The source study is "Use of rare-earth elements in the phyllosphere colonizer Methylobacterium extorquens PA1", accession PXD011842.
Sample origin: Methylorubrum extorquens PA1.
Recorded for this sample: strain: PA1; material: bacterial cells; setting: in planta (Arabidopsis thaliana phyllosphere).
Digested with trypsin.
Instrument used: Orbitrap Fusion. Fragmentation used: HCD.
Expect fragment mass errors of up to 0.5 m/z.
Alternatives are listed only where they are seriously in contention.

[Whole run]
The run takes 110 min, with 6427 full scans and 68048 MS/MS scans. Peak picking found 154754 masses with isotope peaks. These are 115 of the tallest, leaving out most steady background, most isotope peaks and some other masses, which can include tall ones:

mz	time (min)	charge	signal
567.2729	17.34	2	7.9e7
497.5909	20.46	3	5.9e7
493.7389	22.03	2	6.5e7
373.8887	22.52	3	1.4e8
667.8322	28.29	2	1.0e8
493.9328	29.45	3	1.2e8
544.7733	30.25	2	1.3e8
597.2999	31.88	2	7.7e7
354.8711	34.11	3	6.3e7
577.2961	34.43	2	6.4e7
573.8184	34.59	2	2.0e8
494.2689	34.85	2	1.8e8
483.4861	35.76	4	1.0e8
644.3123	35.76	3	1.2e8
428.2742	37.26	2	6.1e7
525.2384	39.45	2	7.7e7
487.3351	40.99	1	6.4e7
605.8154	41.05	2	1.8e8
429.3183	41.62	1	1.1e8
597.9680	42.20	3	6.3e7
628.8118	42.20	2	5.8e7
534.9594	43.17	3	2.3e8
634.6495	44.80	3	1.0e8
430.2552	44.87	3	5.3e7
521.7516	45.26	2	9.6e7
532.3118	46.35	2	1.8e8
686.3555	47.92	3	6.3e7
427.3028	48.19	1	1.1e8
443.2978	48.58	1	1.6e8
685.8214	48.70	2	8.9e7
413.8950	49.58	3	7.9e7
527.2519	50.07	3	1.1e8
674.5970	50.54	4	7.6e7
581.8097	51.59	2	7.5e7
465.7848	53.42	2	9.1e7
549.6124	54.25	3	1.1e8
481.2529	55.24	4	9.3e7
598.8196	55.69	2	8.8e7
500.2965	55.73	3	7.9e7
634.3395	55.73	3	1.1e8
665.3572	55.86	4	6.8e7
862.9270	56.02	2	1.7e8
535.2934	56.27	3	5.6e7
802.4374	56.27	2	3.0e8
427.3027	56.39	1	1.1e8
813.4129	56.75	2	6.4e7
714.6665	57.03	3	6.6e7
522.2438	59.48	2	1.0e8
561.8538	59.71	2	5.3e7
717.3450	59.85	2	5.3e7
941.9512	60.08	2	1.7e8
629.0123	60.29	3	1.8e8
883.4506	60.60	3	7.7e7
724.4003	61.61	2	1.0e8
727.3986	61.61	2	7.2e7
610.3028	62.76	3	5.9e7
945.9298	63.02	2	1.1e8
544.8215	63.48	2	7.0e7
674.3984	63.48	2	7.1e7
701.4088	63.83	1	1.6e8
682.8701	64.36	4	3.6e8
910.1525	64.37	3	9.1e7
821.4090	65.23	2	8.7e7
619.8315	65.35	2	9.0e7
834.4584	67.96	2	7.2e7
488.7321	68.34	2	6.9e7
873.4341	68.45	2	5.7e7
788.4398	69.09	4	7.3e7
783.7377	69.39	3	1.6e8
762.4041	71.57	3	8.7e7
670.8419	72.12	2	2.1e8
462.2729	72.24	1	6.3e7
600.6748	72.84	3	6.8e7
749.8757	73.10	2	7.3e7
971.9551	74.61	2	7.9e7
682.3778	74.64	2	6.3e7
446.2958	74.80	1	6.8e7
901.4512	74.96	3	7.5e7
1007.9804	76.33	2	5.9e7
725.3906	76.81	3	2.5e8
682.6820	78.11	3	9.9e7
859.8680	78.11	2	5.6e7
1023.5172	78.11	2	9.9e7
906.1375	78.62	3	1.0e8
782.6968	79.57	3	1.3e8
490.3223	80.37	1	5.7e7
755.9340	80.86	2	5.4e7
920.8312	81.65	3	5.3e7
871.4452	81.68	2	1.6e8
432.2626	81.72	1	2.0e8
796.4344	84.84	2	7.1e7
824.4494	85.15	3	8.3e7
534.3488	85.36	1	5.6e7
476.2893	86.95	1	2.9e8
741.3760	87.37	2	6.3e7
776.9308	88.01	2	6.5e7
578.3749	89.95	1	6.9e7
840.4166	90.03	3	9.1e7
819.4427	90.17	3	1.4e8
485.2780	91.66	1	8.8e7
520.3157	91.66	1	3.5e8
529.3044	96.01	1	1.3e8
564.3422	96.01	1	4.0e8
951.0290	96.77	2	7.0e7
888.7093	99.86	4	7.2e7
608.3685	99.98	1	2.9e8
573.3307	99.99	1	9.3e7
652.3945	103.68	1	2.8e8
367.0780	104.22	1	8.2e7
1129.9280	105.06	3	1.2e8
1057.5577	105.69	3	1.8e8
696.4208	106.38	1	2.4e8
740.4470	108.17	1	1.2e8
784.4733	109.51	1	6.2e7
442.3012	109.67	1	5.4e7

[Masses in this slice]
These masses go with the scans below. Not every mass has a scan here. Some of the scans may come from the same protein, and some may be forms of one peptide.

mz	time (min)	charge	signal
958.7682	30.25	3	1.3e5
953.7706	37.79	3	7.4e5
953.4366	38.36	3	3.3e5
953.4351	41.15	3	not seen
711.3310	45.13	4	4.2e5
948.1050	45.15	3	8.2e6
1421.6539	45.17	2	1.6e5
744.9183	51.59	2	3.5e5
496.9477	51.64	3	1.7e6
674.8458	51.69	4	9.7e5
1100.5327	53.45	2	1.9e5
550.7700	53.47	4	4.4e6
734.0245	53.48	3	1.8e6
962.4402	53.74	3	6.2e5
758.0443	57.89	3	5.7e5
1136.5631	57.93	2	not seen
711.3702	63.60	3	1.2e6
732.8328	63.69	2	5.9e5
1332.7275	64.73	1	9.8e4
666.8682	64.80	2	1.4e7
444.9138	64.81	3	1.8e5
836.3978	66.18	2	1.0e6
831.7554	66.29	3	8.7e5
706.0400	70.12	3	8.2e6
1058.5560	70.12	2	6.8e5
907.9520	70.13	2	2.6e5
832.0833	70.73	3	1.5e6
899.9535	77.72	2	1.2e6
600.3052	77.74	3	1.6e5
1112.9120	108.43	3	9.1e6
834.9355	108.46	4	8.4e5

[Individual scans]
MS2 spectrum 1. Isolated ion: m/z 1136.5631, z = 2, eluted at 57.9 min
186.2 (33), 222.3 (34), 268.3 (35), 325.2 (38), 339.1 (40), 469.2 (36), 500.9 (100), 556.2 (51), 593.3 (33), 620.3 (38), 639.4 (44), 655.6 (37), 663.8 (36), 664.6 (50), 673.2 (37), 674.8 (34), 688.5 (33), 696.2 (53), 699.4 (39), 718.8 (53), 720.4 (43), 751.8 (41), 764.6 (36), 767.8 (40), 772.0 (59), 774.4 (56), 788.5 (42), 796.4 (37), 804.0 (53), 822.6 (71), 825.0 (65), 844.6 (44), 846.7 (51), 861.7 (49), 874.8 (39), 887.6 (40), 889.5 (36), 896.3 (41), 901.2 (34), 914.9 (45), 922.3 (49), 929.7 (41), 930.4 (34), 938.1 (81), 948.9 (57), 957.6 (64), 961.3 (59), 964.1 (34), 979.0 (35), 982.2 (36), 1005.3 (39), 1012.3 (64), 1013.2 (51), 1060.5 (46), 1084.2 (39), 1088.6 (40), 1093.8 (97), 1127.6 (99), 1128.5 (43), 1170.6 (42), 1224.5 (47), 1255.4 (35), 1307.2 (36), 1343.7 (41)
Peak assignments: 699.4 = b6, 957.6 = y17 2+, 1127.6 = parent-H2O 2+, 1343.7 = y12 or b12
Leading candidate: KDDKVLVMGEEVAEYQGAYK
How sure: tentative
Could also be: VRKSEPVPLHDDM(+15.99)SAAEAFR via the M+1 peak - speculative

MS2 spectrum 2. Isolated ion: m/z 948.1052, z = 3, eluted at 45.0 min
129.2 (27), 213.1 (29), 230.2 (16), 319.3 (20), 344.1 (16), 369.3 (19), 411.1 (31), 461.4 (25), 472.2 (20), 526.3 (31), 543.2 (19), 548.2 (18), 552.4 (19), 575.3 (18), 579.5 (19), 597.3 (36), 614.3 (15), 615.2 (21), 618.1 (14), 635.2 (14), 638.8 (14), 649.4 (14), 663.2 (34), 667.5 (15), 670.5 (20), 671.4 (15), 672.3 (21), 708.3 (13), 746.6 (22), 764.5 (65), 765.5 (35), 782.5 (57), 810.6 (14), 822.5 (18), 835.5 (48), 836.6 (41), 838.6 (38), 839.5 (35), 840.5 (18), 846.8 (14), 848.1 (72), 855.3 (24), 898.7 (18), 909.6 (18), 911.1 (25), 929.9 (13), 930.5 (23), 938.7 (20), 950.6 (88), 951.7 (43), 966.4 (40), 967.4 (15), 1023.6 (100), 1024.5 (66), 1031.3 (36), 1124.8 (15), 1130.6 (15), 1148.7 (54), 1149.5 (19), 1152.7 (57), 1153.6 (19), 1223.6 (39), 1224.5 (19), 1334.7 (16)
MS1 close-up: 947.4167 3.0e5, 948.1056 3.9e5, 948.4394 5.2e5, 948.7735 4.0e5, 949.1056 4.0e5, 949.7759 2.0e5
Peak assignments: 129.2 = y1-H2O, 319.3 = y3, 461.4 = y5, 526.3 = b6, 579.5 = b7-H2O, 597.3 = b7, 649.4 = y7, 746.6 = b17 2+, 764.5 = y8, 765.5 = y8 isotope, 782.5 = b10, 810.6 = b18 2+, 835.5 = y9, 848.1 = y17 2+, 898.7 = y18 2+, 950.6 = b12, 951.7 = b12 isotope, 966.4 = y10, 967.4 = y10 isotope, 1023.6 = y11, 1024.5 = y11 isotope, 1031.3 = y21 2+, 1130.6 = b14-H2O, 1148.7 = b14, 1149.5 = b14 isotope, 1152.7 = y12, 1153.6 = y12 isotope, 1223.6 = y13, 1224.5 = y13 isotope, 1334.7 = y14-NH3
Leading candidate: GKPDGAAGGAPAPTPDMQAEGMADTSAATAK
How sure: firm

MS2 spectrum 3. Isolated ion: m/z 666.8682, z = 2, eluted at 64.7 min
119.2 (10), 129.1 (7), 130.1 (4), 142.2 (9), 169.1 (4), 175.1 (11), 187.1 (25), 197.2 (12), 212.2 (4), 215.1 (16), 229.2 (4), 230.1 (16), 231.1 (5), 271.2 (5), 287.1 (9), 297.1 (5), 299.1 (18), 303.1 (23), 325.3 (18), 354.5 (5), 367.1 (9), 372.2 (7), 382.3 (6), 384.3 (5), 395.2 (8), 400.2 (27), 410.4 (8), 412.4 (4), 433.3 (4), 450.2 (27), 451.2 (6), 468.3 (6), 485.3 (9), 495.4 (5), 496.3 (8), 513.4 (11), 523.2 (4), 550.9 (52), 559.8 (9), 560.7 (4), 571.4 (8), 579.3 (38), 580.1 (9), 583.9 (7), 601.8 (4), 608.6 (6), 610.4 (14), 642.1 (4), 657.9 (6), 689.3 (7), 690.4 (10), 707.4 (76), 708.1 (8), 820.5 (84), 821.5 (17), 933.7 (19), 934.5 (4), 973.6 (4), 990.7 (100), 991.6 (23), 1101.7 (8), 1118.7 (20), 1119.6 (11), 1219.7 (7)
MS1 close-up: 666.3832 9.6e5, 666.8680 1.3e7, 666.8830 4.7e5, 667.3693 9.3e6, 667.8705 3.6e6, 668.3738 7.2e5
Peak assignments: 175.1 = y1, 187.1 = a2, 197.2 = b2-H2O, 215.1 = b2, 229.2 = y2-NH3, 303.1 = y3, 325.3 = b3-H2O, 372.2 = a4, 382.3 = b4-H2O, 400.2 = b4, 433.3 = y4-NH3, 450.2 = y4, 451.2 = y4 isotope, 485.3 = a5, 495.4 = b5-H2O, 496.3 = b5-NH3, 513.4 = b5, 550.9 = y10-H2O 2+, 559.8 = y10 2+, 579.3 = y5, 580.1 = y5 isotope, 610.4 = y11 2+, 657.9 = parent-H2O 2+, 689.3 = y6-H2O, 690.4 = y6-NH3, 707.4 = y6, 820.5 = y7, 821.5 = y7 isotope, 933.7 = y8, 934.5 = y8 isotope, 973.6 = y9-NH3, 990.7 = y9, 991.6 = y9 isotope, 1101.7 = y10-NH3, 1118.7 = y10, 1119.6 = y10 isotope, 1219.7 = y11
Leading candidate: ITQGLLQEFGAR
How sure: firm

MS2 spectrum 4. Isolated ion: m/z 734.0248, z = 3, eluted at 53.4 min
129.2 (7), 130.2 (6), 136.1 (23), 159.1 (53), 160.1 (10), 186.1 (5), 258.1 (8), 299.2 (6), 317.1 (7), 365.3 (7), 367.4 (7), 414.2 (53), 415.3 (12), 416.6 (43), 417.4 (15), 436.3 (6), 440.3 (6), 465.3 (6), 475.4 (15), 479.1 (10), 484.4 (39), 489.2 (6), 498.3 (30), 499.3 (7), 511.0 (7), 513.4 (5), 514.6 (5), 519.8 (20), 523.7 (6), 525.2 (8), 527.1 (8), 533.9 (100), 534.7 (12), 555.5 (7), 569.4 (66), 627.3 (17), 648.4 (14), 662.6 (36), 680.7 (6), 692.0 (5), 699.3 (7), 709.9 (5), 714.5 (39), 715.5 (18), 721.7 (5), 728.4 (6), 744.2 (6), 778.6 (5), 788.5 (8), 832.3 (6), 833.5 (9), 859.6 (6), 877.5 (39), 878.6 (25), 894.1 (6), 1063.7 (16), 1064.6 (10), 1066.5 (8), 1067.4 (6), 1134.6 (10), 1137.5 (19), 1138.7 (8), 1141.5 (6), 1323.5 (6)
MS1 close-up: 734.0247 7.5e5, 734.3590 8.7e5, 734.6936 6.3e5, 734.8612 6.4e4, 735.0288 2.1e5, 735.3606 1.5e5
Peak assignments: 136.1 = imm(Y), 159.1 = imm(W), 299.2 = y3-H2O, 317.1 = y3, 414.2 = y4, 415.3 = y4 isotope, 416.6 = b8 2+, 465.3 = a5, 498.3 = b9 2+, 513.4 = y5, 533.9 = b10 2+, 569.4 = b11 2+, 627.3 = y6, 662.6 = b12 2+, 714.5 = y7, 715.5 = y7 isotope, 832.3 = b8, 877.5 = y8, 878.6 = y8 isotope, 894.1 = b16 2+, 1063.7 = y9, 1064.6 = y9 isotope, 1066.5 = b10, 1067.4 = b10 isotope, 1134.6 = y10, 1137.5 = b11, 1138.7 = b11 isotope, 1323.5 = b12
Leading candidate: VGAQHSHDYAAWYSNVPGLK
How sure: firm

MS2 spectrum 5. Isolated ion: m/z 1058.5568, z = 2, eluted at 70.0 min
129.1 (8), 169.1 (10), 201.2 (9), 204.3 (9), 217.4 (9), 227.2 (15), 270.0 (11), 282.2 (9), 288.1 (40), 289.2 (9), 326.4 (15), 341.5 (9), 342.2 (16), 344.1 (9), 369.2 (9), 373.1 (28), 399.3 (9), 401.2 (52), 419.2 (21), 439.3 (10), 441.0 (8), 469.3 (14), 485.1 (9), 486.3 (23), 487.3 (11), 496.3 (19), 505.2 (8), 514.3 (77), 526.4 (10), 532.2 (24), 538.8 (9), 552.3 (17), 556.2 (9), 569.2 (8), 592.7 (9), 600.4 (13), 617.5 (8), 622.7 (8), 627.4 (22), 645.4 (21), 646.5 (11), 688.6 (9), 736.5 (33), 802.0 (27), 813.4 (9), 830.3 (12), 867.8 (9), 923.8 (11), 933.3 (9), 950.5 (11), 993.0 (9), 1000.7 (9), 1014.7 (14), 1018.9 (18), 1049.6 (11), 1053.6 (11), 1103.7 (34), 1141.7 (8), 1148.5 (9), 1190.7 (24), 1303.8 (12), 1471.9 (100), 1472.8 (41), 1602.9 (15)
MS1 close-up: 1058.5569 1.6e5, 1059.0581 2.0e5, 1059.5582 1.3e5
Peak assignments: 129.1 = y1-H2O, 201.2 = y2-NH3, 270.0 = b3-H2O, 288.1 = b3, 373.1 = a4, 401.2 = b4, 486.3 = a5, 496.3 = b5-H2O, 514.3 = b5, 552.3 = y10 2+, 617.5 = a6, 627.4 = b6-H2O or y6-H2O, 645.4 = b6 or y6, 736.5 = y14 2+, 802.0 = y15 2+, 813.4 = b8, 1049.6 = parent-H2O 2+, 1103.7 = y10, 1190.7 = y11, 1303.8 = y12, 1471.9 = y14, 1472.8 = y14 isotope, 1602.9 = y15
Leading candidate: ATDILMPALSPTMEEGKLAK
How sure: good

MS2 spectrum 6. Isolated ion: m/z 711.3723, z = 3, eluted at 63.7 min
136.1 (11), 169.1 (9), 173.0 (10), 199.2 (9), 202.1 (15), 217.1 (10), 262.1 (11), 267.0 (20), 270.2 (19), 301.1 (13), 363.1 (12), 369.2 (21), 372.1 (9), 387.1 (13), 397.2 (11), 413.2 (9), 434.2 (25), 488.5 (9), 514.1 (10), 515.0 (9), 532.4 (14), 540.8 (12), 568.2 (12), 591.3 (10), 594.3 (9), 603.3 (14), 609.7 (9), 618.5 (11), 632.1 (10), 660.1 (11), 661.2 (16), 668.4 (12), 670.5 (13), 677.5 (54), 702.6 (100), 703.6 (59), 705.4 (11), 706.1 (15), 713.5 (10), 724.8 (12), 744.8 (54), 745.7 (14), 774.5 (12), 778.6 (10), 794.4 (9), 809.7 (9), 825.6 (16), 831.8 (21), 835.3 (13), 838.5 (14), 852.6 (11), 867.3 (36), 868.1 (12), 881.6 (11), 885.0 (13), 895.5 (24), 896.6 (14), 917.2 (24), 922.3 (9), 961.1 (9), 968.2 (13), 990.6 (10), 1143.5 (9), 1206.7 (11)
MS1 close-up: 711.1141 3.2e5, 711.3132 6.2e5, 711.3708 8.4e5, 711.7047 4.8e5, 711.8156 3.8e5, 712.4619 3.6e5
Peak assignments: 173.0 = b2, 270.2 = b3-H2O, 514.1 = b5, 705.4 = parent-H2O 3+, 744.8 = y14 2+ or b14 2+, 774.5 = y7, 1206.7 = y11
Leading candidate: ATDILMPALSPTM(+15.99)EEGKLAK
How sure: good

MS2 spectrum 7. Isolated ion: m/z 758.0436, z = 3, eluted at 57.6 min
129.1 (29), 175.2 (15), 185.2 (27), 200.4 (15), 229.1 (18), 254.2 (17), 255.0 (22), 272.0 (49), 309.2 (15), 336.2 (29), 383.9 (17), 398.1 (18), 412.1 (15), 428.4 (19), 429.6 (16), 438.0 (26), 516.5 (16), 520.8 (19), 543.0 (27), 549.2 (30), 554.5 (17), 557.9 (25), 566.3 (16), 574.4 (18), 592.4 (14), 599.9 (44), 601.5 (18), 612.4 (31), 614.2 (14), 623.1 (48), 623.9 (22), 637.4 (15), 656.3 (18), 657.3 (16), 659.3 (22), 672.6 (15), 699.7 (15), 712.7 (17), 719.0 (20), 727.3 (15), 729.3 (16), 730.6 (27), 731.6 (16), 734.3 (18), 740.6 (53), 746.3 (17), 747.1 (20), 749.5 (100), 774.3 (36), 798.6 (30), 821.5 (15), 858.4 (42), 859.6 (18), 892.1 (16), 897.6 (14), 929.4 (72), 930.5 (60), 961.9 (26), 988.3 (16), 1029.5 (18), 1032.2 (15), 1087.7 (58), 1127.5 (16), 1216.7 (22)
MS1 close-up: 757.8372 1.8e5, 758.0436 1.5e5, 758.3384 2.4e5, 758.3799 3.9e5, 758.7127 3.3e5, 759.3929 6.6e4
Peak assignments: 129.1 = y1-H2O, 438.0 = y4, 549.2 = b10-H2O 2+ or y5-NH3, 566.3 = y5, 612.4 = b16 3+, 623.1 = b11 2+, 672.6 = b12 2+ or y12 2+, 729.3 = y6, 798.6 = b7, 858.4 = y7, 859.6 = y7 isotope, 929.4 = y8 or b8
Leading candidate: KDDKVLVMGEEVAEYQGAYK
How sure: firm

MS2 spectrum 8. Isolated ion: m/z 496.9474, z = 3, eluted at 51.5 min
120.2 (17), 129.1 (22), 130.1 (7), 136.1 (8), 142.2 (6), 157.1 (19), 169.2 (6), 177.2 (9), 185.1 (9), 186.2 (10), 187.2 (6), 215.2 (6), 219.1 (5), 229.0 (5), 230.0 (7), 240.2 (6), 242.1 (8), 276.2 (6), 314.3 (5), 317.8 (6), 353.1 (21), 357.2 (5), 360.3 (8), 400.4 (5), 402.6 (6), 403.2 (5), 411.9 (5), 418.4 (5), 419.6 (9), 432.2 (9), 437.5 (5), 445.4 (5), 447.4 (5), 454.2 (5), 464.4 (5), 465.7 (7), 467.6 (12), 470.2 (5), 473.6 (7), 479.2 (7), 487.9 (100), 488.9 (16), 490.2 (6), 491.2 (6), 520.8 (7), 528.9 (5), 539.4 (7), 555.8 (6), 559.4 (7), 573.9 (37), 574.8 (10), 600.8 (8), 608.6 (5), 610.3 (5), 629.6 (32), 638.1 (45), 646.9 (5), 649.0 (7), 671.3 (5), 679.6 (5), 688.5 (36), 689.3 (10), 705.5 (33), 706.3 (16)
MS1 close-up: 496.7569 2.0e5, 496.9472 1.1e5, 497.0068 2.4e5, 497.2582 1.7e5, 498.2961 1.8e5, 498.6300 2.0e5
Compared with scan 3, the neutral mass is about 156.10 Da heavier. Recurring here: that scan's b2. Shifted by that mass, divided by the ion's charge: scan 3's y10 2+ to 638.1 (y11 2+ here), y11 2+ to 688.5 (y12 2+ here).
Peak assignments: 120.2 = imm(F), 157.1 = y1-H2O, 215.2 = b2, 432.2 = y7 2+, 573.9 = y10 2+, 638.1 = y11 2+, 688.5 = y12 2+
Leading candidate: ITQGLLQEFGARR
How sure: firm

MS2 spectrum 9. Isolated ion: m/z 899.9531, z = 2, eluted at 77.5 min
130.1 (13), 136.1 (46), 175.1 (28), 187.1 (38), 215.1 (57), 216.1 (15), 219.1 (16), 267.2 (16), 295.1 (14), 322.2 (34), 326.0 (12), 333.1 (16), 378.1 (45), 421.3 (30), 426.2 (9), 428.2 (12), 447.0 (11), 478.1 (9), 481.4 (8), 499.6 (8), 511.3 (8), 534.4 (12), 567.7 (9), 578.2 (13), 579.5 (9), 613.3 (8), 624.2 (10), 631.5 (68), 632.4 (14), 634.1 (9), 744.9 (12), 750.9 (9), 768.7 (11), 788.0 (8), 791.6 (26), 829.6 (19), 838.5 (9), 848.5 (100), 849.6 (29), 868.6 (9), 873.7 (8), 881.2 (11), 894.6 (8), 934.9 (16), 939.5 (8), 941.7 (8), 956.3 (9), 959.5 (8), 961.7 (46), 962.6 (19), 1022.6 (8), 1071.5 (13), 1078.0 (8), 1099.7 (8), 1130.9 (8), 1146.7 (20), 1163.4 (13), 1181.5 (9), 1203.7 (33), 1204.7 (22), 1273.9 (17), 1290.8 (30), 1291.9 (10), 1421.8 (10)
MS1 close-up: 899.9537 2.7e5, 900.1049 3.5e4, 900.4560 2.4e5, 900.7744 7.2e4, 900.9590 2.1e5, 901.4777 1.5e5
Peak assignments: 136.1 = imm(Y), 175.1 = y1, 187.1 = a2, 215.1 = b2, 322.2 = y2, 378.1 = b3, 421.3 = y3, 481.4 = a4 or y8 2+, 534.4 = y4, 578.2 = b5-H2O, 613.3 = y5-H2O, 631.5 = y5, 632.4 = y5 isotope, 791.6 = y6, 838.5 = b8, 848.5 = y7, 849.6 = y7 isotope, 961.7 = y8, 962.6 = y8 isotope, 1146.7 = y10, 1203.7 = y11, 1204.7 = y11 isotope, 1290.8 = y12, 1291.9 = y12 isotope, 1421.8 = y13
Leading candidate: TLYMSGGQLGC(+57.02)PIVFR
How sure: firm

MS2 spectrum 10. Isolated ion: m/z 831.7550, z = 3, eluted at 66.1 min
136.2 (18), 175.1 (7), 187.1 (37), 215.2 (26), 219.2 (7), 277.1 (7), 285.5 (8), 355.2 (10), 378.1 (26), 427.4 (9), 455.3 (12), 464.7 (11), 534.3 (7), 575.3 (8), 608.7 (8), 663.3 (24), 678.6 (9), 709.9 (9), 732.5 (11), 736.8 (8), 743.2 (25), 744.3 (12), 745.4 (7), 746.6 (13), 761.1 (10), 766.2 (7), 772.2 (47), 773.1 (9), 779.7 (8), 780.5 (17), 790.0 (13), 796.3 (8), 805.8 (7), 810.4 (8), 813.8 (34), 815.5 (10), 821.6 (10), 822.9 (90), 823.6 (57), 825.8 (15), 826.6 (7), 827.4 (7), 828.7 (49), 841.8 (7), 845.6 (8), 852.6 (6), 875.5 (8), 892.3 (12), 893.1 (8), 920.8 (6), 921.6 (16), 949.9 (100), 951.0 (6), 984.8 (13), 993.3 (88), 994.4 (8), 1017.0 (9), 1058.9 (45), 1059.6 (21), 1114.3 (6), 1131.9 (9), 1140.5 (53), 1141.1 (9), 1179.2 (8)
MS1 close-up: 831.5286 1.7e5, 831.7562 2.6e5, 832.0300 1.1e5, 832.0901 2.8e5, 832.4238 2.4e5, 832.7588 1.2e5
Compared with scan 9, the neutral mass is about 694.35 Da heavier. Recurring here: that scan's b2, b3 and y1.
Peak assignments: 136.2 = imm(Y), 175.1 = y1, 187.1 = a2, 215.2 = b2, 378.1 = b3, 663.3 = y13 2+, 743.2 = y14 2+, 772.2 = y15 2+, 810.4 = a8, 825.8 = parent-H2O 3+, 828.7 = y16 2+, 852.6 = y9-NH3, 892.3 = y17 2+, 920.8 = y18 2+, 949.9 = y19 2+, 993.3 = y20 2+, 1058.9 = y21 2+, 1140.5 = y22 2+
Leading candidate: TLYMSGGQLGC(+57.02)PIVFRGPNGAAAR
How sure: firm

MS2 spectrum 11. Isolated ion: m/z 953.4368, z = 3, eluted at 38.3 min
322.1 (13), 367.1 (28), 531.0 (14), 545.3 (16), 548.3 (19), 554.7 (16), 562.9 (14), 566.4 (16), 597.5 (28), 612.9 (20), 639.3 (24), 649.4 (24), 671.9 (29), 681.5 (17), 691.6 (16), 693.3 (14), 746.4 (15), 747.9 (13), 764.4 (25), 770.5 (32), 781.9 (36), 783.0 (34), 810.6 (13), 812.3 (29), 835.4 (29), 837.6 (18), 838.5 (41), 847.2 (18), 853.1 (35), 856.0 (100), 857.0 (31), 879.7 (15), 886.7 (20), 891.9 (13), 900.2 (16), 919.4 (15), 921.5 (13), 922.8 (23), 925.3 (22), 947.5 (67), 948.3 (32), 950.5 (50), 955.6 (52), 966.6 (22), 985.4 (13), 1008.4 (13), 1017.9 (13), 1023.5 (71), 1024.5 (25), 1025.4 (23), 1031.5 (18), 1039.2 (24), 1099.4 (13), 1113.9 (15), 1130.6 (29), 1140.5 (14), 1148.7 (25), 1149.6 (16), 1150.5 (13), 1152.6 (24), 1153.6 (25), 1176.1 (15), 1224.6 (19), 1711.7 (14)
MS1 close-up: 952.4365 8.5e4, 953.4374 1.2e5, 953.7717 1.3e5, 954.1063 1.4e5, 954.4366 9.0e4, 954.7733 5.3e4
Compared with scan 2, the neutral mass is about 15.99 Da heavier. The peaks in common include that scan's b12, b14, y7, y8, y9, y10, y11 and y12. Shifted by that mass, divided by the ion's charge: that scan's y17 2+ to 856.0.
Peak assignments: 548.3 = y6, 597.5 = b7, 649.4 = y7, 671.9 = b16-H2O 2+, 693.3 = b9-H2O, 746.4 = y8-H2O, 764.4 = y8, 835.4 = y9, 856.0 = y17 2+, 950.5 = b12, 966.6 = y10, 1023.5 = y11, 1024.5 = y11 isotope, 1039.2 = y21 2+ or b23-H2O 2+, 1130.6 = b14-H2O, 1148.7 = b14, 1149.6 = b14 isotope, 1152.6 = y12
Leading candidate: GKPDGAAGGAPAPTPDM(+15.99)QAEGMADTSAATAK
How sure: good

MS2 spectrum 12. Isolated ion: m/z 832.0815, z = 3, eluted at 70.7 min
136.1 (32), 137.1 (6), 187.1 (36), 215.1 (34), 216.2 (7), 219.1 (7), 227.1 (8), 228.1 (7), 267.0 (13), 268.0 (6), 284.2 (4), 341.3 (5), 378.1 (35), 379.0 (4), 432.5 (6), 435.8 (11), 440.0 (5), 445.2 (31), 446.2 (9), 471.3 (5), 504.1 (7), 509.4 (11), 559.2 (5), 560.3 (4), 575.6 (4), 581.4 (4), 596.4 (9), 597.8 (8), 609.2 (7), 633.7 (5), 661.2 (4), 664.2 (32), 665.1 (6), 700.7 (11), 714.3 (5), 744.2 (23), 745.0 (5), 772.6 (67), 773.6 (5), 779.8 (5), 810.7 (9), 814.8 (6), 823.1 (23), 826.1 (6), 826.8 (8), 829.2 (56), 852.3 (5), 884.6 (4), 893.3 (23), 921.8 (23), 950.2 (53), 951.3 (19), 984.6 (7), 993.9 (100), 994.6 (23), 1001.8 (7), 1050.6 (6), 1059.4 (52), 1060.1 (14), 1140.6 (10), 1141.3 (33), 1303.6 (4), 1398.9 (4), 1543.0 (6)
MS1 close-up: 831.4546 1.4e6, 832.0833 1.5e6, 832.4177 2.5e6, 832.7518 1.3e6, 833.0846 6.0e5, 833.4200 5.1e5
Compared with scan 10, this peptide measures about 0.98 Da heavier. The peaks in common include scan 10's b2, b3, y15 2+ and y19 2+.
Peak assignments: 136.1 = imm(Y), 187.1 = a2, 215.1 = b2, 378.1 = b3, 379.0 = b3 isotope, 435.8 = y9 2+, 445.2 = y5, 446.2 = y5 isotope, 509.4 = b4 or y10 2+, 596.4 = b5, 664.2 = y13 2+, 700.7 = y21-H2O 3+ or y21-NH3 3+, 714.3 = y8, 744.2 = y14 2+, 772.6 = y15 2+, 826.1 = parent-H2O 3+, 829.2 = y16 2+, 893.3 = y17 2+, 921.8 = y18 2+, 950.2 = y19 2+, 984.6 = y20-H2O 2+, 993.9 = y20 2+, 1059.4 = y21 2+, 1140.6 = y22 2+ or a11
Leading candidate: TLYMSGGQLGC(+57.02)PIVFRGPN(+0.98)GAAAR
How sure: good

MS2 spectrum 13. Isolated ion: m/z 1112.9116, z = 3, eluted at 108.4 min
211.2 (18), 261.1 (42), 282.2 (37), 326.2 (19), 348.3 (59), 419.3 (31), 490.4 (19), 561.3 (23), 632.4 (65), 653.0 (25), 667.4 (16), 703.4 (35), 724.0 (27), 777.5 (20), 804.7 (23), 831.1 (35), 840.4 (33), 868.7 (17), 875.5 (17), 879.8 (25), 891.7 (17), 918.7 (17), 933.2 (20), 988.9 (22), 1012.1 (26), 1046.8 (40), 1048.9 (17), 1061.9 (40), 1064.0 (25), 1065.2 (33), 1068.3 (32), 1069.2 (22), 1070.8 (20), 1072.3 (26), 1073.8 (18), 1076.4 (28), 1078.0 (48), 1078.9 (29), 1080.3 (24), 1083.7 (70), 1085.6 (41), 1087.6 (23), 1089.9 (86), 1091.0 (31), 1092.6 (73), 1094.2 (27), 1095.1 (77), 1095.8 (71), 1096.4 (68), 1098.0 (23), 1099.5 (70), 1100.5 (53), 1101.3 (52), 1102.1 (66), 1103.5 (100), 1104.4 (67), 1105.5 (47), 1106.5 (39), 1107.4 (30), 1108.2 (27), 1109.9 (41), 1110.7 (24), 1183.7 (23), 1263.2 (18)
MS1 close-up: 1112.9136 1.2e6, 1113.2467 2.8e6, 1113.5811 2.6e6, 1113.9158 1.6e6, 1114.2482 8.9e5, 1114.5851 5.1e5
Peak assignments: 261.1 = y3, 326.2 = b3, 348.3 = y4, 419.3 = y5, 490.4 = y6, 561.3 = y7, 632.4 = y8, 703.4 = y9, 804.7 = b16 2+, 831.1 = b17-H2O 2+, 840.4 = b17 2+, 988.9 = b20 2+, 1012.1 = y22-H2O 2+, 1046.8 = y12, 1078.0 = y23 2+, 1083.7 = b11, 1103.5 = y13, 1104.4 = y13 isotope
Leading candidate: ILVADGTENVAVNTPIAIIAEEGEDVAAAAASGGK
How sure: good

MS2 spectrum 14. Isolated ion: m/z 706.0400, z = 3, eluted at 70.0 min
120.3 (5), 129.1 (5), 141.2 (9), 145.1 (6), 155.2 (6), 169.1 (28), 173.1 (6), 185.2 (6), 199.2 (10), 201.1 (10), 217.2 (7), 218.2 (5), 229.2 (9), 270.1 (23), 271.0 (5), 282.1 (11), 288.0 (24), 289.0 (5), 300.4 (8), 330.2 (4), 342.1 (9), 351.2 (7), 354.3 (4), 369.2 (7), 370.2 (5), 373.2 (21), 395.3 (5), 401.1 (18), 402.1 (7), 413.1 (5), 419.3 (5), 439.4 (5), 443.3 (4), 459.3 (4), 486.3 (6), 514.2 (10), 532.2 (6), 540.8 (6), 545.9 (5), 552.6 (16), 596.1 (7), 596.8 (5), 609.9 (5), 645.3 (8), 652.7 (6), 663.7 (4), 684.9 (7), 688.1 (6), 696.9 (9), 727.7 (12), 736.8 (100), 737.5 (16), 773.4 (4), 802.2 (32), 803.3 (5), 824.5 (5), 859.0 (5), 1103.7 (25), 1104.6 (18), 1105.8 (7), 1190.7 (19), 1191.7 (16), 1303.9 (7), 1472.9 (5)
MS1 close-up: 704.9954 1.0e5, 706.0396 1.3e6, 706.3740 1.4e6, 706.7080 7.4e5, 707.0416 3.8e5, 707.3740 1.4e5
Same neutral mass as scan 5, at another charge and at about the same time. The peaks in common include scan 5's b3, b4, b5, y10, y10 2+, y11 and y15 2+.
Peak assignments: 129.1 = y1-H2O, 145.1 = a2, 155.2 = b2-H2O, 173.1 = b2, 201.1 = y2-NH3 or b4 2+, 270.1 = b3-H2O, 288.0 = b3, 373.2 = a4, 401.1 = b4, 402.1 = b4 isotope, 459.3 = y4, 514.2 = b5, 552.6 = y10 2+, 596.1 = y11 2+, 645.3 = y6 or b6, 652.7 = y12 2+, 688.1 = y13 2+, 736.8 = y14 2+ or b14 2+, 802.2 = y15 2+, 1103.7 = y10, 1104.6 = y10 isotope, 1190.7 = y11, 1191.7 = y11 isotope
Leading candidate: ATDILMPALSPTMEEGKLAK
How sure: firm

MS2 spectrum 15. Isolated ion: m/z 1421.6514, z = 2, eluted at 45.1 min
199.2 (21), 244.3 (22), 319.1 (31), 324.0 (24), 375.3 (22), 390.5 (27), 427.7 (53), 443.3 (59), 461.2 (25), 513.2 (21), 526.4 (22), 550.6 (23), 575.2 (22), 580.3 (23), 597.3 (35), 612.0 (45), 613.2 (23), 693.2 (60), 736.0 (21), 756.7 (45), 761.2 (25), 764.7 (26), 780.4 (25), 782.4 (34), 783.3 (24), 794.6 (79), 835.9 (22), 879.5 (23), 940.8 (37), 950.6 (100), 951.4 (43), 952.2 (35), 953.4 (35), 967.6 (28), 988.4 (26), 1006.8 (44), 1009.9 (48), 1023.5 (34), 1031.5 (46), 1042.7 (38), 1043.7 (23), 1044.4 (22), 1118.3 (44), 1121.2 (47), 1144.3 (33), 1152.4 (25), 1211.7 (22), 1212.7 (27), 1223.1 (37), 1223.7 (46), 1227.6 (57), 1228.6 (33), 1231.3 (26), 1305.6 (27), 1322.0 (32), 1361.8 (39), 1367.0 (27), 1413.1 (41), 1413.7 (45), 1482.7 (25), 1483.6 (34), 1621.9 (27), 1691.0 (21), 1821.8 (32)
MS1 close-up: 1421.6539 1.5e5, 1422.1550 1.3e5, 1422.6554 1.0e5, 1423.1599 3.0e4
Same neutral mass as scan 2, at another charge and at about the same time. The peaks in common include that scan's b7, b10, b12, y3, y5, y11, y12 and y13.
Peak assignments: 319.1 = y3, 390.5 = y4, 461.2 = y5, 526.4 = b6, 580.3 = b7-NH3, 597.3 = b7, 764.7 = y8 or b10-H2O, 782.4 = b10, 879.5 = b11, 950.6 = b12, 951.4 = b12 isotope, 1023.5 = y11, 1152.4 = y12, 1223.1 = y27 2+, 1223.7 = y13, 1413.1 = parent-H2O 2+, 1482.7 = y15, 1691.0 = b19
Leading candidate: GKPDGAAGGAPAPTPDMQAEGMADTSAATAK
How sure: firm

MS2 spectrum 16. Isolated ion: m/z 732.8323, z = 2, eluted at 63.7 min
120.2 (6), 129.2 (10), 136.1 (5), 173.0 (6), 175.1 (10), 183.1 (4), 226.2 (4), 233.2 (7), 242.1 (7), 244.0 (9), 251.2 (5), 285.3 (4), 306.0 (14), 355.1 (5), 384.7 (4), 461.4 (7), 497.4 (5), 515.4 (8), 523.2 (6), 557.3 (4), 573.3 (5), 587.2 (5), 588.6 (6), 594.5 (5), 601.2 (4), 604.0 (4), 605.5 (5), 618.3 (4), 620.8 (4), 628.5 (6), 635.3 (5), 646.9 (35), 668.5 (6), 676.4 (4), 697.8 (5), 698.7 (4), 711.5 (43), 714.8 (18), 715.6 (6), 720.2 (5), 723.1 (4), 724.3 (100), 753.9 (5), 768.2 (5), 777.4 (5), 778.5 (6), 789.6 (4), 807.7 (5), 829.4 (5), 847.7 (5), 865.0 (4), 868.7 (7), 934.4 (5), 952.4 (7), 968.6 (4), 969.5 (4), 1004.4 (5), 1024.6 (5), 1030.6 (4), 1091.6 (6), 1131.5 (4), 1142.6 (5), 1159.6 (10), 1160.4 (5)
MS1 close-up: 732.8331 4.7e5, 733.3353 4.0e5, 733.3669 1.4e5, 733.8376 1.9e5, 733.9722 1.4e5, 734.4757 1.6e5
Peak assignments: 173.0 = b1, 175.1 = y1, 226.2 = b2-H2O, 244.0 = b2, 306.0 = y2, 618.3 = y5-NH3, 635.3 = y5, 646.9 = y11 2+, 934.4 = y8-H2O, 952.4 = y8, 1131.5 = a10, 1159.6 = b10
Leading candidate: (+43.01)-EALRDAMAEEMR
How sure: fair

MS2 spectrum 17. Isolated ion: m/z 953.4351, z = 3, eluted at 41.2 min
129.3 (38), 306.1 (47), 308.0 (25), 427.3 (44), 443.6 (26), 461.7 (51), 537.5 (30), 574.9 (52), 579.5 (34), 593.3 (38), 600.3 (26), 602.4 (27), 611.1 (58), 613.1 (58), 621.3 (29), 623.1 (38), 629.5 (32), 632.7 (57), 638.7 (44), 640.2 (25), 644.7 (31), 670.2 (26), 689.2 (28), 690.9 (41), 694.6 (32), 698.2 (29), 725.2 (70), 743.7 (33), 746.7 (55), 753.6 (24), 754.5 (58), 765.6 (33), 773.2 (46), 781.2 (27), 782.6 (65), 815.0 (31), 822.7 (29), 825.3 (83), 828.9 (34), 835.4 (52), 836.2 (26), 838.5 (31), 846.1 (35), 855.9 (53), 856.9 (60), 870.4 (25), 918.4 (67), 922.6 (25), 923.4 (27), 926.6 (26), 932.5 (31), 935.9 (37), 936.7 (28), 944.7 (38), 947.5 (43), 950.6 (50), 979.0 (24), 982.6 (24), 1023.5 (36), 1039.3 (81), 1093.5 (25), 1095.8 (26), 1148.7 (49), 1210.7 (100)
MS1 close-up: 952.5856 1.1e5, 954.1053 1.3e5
The same precursor as scan 11, but 3 min later. Shared peaks include that scan's b12, b14, y9, y11 and y17 2+.
Peak assignments: 129.3 = y1-H2O, 461.7 = y5, 574.9 = b14 2+, 754.5 = b17 2+, 782.6 = b10, 835.4 = y9, 855.9 = y17 2+, 918.4 = b20 2+, 922.6 = a12, 950.6 = b12, 1023.5 = y11, 1039.3 = y21 2+, 1148.7 = b14
Leading candidate: GKPDGAAGGAPAPTPDM(+15.99)QAEGMADTSAATAK
How sure: tentative
Could also be: GKPDGAAGGAPAPTPDMQAEGM(+15.99)ADTSAATAK - speculative

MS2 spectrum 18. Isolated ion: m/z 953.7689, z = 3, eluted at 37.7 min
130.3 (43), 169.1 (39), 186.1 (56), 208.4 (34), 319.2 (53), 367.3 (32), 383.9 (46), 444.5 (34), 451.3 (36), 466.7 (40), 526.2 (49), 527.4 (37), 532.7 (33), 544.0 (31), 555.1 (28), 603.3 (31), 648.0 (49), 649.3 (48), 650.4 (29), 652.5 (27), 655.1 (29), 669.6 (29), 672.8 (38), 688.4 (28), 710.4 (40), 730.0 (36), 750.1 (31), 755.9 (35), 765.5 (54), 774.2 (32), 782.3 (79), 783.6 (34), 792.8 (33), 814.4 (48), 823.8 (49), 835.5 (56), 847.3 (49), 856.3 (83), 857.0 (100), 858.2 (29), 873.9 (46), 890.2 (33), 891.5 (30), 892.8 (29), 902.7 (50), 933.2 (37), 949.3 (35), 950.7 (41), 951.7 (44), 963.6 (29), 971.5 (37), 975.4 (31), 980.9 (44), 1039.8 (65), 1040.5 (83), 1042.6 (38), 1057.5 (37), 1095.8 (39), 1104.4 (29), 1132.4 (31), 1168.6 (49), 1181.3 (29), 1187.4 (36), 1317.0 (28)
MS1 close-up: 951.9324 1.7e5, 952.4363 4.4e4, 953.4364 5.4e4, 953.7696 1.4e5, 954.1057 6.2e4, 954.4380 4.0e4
Peak assignments: 186.1 = b2, 319.2 = y3, 526.2 = b6, 649.3 = y7, 750.1 = y15 2+, 782.3 = b10, 835.5 = y9, 856.3 = y17 2+, 1168.6 = y12
Leading candidate: GKPDGAAGGAPAPTPDMQAEGM(+15.99)ADTSAATAK via the M+1 peak
How sure: fair
Could also be: GKPDGAAGGAPAPTPDMQ(+0.98)AEGM(+15.99)ADTSAATAK - speculative

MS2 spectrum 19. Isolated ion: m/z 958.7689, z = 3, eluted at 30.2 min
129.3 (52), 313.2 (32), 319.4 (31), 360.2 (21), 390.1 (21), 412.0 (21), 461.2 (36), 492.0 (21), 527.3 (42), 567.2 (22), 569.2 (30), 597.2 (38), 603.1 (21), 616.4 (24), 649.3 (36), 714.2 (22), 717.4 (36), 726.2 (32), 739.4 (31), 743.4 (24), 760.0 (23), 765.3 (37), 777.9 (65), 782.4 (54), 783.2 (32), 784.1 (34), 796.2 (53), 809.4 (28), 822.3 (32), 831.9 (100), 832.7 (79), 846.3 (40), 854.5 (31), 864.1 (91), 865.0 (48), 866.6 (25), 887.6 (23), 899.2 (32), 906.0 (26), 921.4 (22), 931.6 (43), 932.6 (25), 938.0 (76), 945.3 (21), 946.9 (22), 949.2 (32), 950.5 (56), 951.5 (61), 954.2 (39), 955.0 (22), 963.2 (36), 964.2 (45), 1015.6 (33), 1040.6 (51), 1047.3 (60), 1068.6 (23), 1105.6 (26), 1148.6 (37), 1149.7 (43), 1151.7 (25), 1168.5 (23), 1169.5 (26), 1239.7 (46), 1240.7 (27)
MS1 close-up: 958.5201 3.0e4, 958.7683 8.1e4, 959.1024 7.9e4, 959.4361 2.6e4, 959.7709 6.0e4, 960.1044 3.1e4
Compared with scan 11, this peptide measures about 16.00 Da heavier. Recurring here: scan 11's b7, b12, b14 and y7. Moved by the same mass, divided by the ion's charge: that scan's y12 to 1168.5, y17 2+ to 864.1.
Peak assignments: 319.4 = y3, 390.1 = y4, 461.2 = y5, 492.0 = y10 2+, 597.2 = b7, 649.3 = y7, 782.4 = b10, 809.4 = b18-H2O 2+, 864.1 = y17 2+, 946.9 = b21 2+, 950.5 = b12, 963.2 = y19 2+, 1047.3 = y21 2+, 1148.6 = b14, 1168.5 = y12
Leading candidate: GKPDGAAGGAPAPTPDM(+15.99)QAEGM(+15.99)ADTSAATAK
How sure: good

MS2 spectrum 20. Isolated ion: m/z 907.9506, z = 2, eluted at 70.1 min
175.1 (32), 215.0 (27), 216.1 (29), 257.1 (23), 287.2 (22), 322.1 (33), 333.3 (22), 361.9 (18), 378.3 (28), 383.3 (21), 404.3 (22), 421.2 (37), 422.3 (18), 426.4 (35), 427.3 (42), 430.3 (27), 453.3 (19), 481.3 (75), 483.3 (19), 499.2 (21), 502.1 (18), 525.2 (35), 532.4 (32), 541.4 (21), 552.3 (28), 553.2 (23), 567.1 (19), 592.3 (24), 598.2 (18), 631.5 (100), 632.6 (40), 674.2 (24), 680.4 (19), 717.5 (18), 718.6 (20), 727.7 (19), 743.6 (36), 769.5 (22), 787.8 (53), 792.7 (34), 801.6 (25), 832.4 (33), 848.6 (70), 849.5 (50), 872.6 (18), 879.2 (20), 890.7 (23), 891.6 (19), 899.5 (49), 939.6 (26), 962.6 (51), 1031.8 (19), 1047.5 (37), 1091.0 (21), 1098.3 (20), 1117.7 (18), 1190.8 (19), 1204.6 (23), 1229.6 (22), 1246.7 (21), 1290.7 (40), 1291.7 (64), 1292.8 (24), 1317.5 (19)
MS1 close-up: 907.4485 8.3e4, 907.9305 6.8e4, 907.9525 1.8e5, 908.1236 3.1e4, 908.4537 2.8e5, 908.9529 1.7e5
Relative to scan 9, the neutral mass is about 16.00 Da heavier. Recurring here: scan 9's b2, b3, y1, y2, y3, y5, y7 and y12.
Peak assignments: 175.1 = y1, 215.0 = b2, 322.1 = y2, 378.3 = b3, 404.3 = y3-NH3, 421.2 = y3, 481.3 = y8 2+, 525.2 = b4, 631.5 = y5, 632.6 = y5 isotope, 848.6 = y7, 1290.7 = y12
Leading candidate: TLYM(+15.99)SGGQLGC(+57.02)PIVFR
How sure: firm

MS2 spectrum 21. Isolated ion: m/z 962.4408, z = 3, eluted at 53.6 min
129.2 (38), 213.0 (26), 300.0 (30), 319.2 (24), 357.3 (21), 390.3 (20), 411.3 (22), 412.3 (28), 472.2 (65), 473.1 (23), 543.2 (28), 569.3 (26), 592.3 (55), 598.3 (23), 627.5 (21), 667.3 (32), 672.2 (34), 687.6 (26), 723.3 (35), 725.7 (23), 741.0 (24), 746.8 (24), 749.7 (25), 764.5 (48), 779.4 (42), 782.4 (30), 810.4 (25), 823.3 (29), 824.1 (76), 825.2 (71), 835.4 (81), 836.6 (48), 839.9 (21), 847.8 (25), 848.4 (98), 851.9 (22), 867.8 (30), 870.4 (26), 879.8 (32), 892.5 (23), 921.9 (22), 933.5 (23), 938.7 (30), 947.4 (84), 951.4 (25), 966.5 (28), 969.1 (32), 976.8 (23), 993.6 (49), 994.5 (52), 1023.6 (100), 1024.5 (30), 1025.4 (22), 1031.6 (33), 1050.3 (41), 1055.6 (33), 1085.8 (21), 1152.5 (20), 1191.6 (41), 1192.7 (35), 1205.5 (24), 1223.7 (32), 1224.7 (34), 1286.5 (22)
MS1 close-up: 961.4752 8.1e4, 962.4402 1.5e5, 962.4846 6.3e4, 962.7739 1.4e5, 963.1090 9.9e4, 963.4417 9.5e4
Peak assignments: nothing assigned
Leading candidate: unidentified

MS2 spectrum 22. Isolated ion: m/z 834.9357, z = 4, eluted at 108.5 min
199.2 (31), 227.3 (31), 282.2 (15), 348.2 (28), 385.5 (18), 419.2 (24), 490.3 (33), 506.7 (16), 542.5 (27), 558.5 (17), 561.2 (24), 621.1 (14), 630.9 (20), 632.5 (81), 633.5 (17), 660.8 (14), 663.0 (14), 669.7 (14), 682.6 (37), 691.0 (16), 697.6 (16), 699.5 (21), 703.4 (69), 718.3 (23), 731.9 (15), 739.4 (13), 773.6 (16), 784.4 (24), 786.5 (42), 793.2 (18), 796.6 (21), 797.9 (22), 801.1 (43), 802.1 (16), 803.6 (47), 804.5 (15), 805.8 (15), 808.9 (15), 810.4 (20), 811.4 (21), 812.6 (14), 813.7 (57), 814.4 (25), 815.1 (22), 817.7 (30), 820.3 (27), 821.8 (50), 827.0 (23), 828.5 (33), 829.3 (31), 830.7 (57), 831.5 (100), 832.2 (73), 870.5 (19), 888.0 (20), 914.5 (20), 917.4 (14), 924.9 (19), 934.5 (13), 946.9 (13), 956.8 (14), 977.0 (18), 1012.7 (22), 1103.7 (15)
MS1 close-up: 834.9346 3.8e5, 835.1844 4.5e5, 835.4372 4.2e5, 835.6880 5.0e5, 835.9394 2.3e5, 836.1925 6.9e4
Same neutral mass as scan 13, in a different charge state and at about the same time. The peaks in common include scan 13's y4, y5, y6, y7, y8, y9 and y13.
Peak assignments: 199.2 = a2, 227.3 = b2, 348.2 = y4, 419.2 = y5, 490.3 = y6, 561.2 = y7, 632.5 = y8, 633.5 = y8 isotope, 703.4 = y9, 773.6 = y17 2+, 784.4 = y10-H2O, 830.7 = parent-H2O 4+, 917.4 = y11, 1012.7 = b10, 1103.7 = y13
Leading candidate: ILVADGTENVAVNTPIAIIAEEGEDVAAAAASGGK
How sure: good

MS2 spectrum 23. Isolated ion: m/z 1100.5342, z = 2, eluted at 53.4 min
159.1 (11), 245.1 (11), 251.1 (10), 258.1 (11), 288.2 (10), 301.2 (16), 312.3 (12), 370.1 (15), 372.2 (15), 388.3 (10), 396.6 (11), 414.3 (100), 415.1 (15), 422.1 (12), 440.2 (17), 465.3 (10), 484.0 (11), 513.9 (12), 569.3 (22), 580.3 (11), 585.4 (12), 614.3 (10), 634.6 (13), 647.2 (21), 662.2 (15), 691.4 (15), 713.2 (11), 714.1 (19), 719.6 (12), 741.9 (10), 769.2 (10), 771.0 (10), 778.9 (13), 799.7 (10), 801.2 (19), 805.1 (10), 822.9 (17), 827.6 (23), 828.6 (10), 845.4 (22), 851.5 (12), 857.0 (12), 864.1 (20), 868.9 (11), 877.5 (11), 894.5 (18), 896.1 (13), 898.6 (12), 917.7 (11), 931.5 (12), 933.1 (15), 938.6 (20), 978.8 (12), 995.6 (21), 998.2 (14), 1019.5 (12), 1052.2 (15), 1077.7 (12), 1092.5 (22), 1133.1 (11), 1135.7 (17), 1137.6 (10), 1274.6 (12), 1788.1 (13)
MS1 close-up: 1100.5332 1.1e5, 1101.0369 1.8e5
The same neutral mass as scan 4, at another charge and at about the same time. Shared peaks include that scan's b11, y4 and y8.
Peak assignments: 159.1 = imm(W), 414.3 = y4, 415.1 = y4 isotope, 465.3 = a5, 580.3 = b6, 877.5 = y8, 995.6 = b9, 1137.6 = b11
Leading candidate: VGAQHSHDYAAWYSNVPGLK
How sure: good

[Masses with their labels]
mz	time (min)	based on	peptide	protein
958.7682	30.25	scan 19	GKPDGAAGGAPAPTPDM(+15.99)QAEGM(+15.99)ADTSAATAK	pdhB
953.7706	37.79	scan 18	GKPDGAAGGAPAPTPDMQAEGM(+15.99)ADTSAATAK via the M+1 peak (uncertain)	pdhB
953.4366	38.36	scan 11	GKPDGAAGGAPAPTPDM(+15.99)QAEGMADTSAATAK	pdhB
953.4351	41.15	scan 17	GKPDGAAGGAPAPTPDM(+15.99)QAEGMADTSAATAK (site uncertain)	pdhB
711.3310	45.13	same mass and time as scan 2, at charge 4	GKPDGAAGGAPAPTPDMQAEGMADTSAATAK	pdhB
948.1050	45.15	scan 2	GKPDGAAGGAPAPTPDMQAEGMADTSAATAK	pdhB
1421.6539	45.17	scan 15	GKPDGAAGGAPAPTPDMQAEGMADTSAATAK	pdhB
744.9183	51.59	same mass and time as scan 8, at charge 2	ITQGLLQEFGARR	pdhB
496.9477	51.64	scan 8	ITQGLLQEFGARR	pdhB
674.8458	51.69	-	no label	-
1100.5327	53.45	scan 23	VGAQHSHDYAAWYSNVPGLK	pdhB
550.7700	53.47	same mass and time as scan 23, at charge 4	VGAQHSHDYAAWYSNVPGLK	pdhB
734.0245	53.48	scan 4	VGAQHSHDYAAWYSNVPGLK	pdhB
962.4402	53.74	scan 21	no label	-
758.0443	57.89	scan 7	KDDKVLVMGEEVAEYQGAYK	pdhB
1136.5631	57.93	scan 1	KDDKVLVMGEEVAEYQGAYK (uncertain)	pdhB, if the peptide is right
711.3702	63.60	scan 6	ATDILMPALSPTM(+15.99)EEGKLAK	pdhB
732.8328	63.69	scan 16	(+43.01)-EALRDAMAEEMR (uncertain)	pdhB, if the peptide is right
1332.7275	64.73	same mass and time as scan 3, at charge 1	ITQGLLQEFGAR	pdhB
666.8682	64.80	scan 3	ITQGLLQEFGAR	pdhB
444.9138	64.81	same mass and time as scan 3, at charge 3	ITQGLLQEFGAR	pdhB
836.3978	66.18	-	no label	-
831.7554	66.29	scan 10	TLYMSGGQLGC(+57.02)PIVFRGPNGAAAR	pdhB
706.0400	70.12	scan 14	ATDILMPALSPTMEEGKLAK	pdhB
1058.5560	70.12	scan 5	ATDILMPALSPTMEEGKLAK	pdhB
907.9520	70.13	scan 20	TLYM(+15.99)SGGQLGC(+57.02)PIVFR	pdhB
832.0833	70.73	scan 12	TLYMSGGQLGC(+57.02)PIVFRGPN(+0.98)GAAAR	pdhB
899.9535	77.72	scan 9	TLYMSGGQLGC(+57.02)PIVFR	pdhB
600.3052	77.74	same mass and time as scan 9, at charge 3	TLYMSGGQLGC(+57.02)PIVFR	pdhB
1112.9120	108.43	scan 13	ILVADGTENVAVNTPIAIIAEEGEDVAAAAASGGK	pdhB
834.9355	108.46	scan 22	ILVADGTENVAVNTPIAIIAEEGEDVAAAAASGGK	pdhB

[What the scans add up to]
- Scans 2, 3, 4, 5, 6, 7, 8, 9, 10, 11, 12, 13, 14, 15, 17, 18, 19, 20, 22 and 23: 9 peptides of Pyruvate dehydrogenase E1 component subunit beta (pdhB, A0A2N9AQK6, Methylorubrum extorquens). These scans cover residues 2-21, 59-124, 176-208 and 257-300 of its 482 residues. Scans 1 and 16 may belong here too.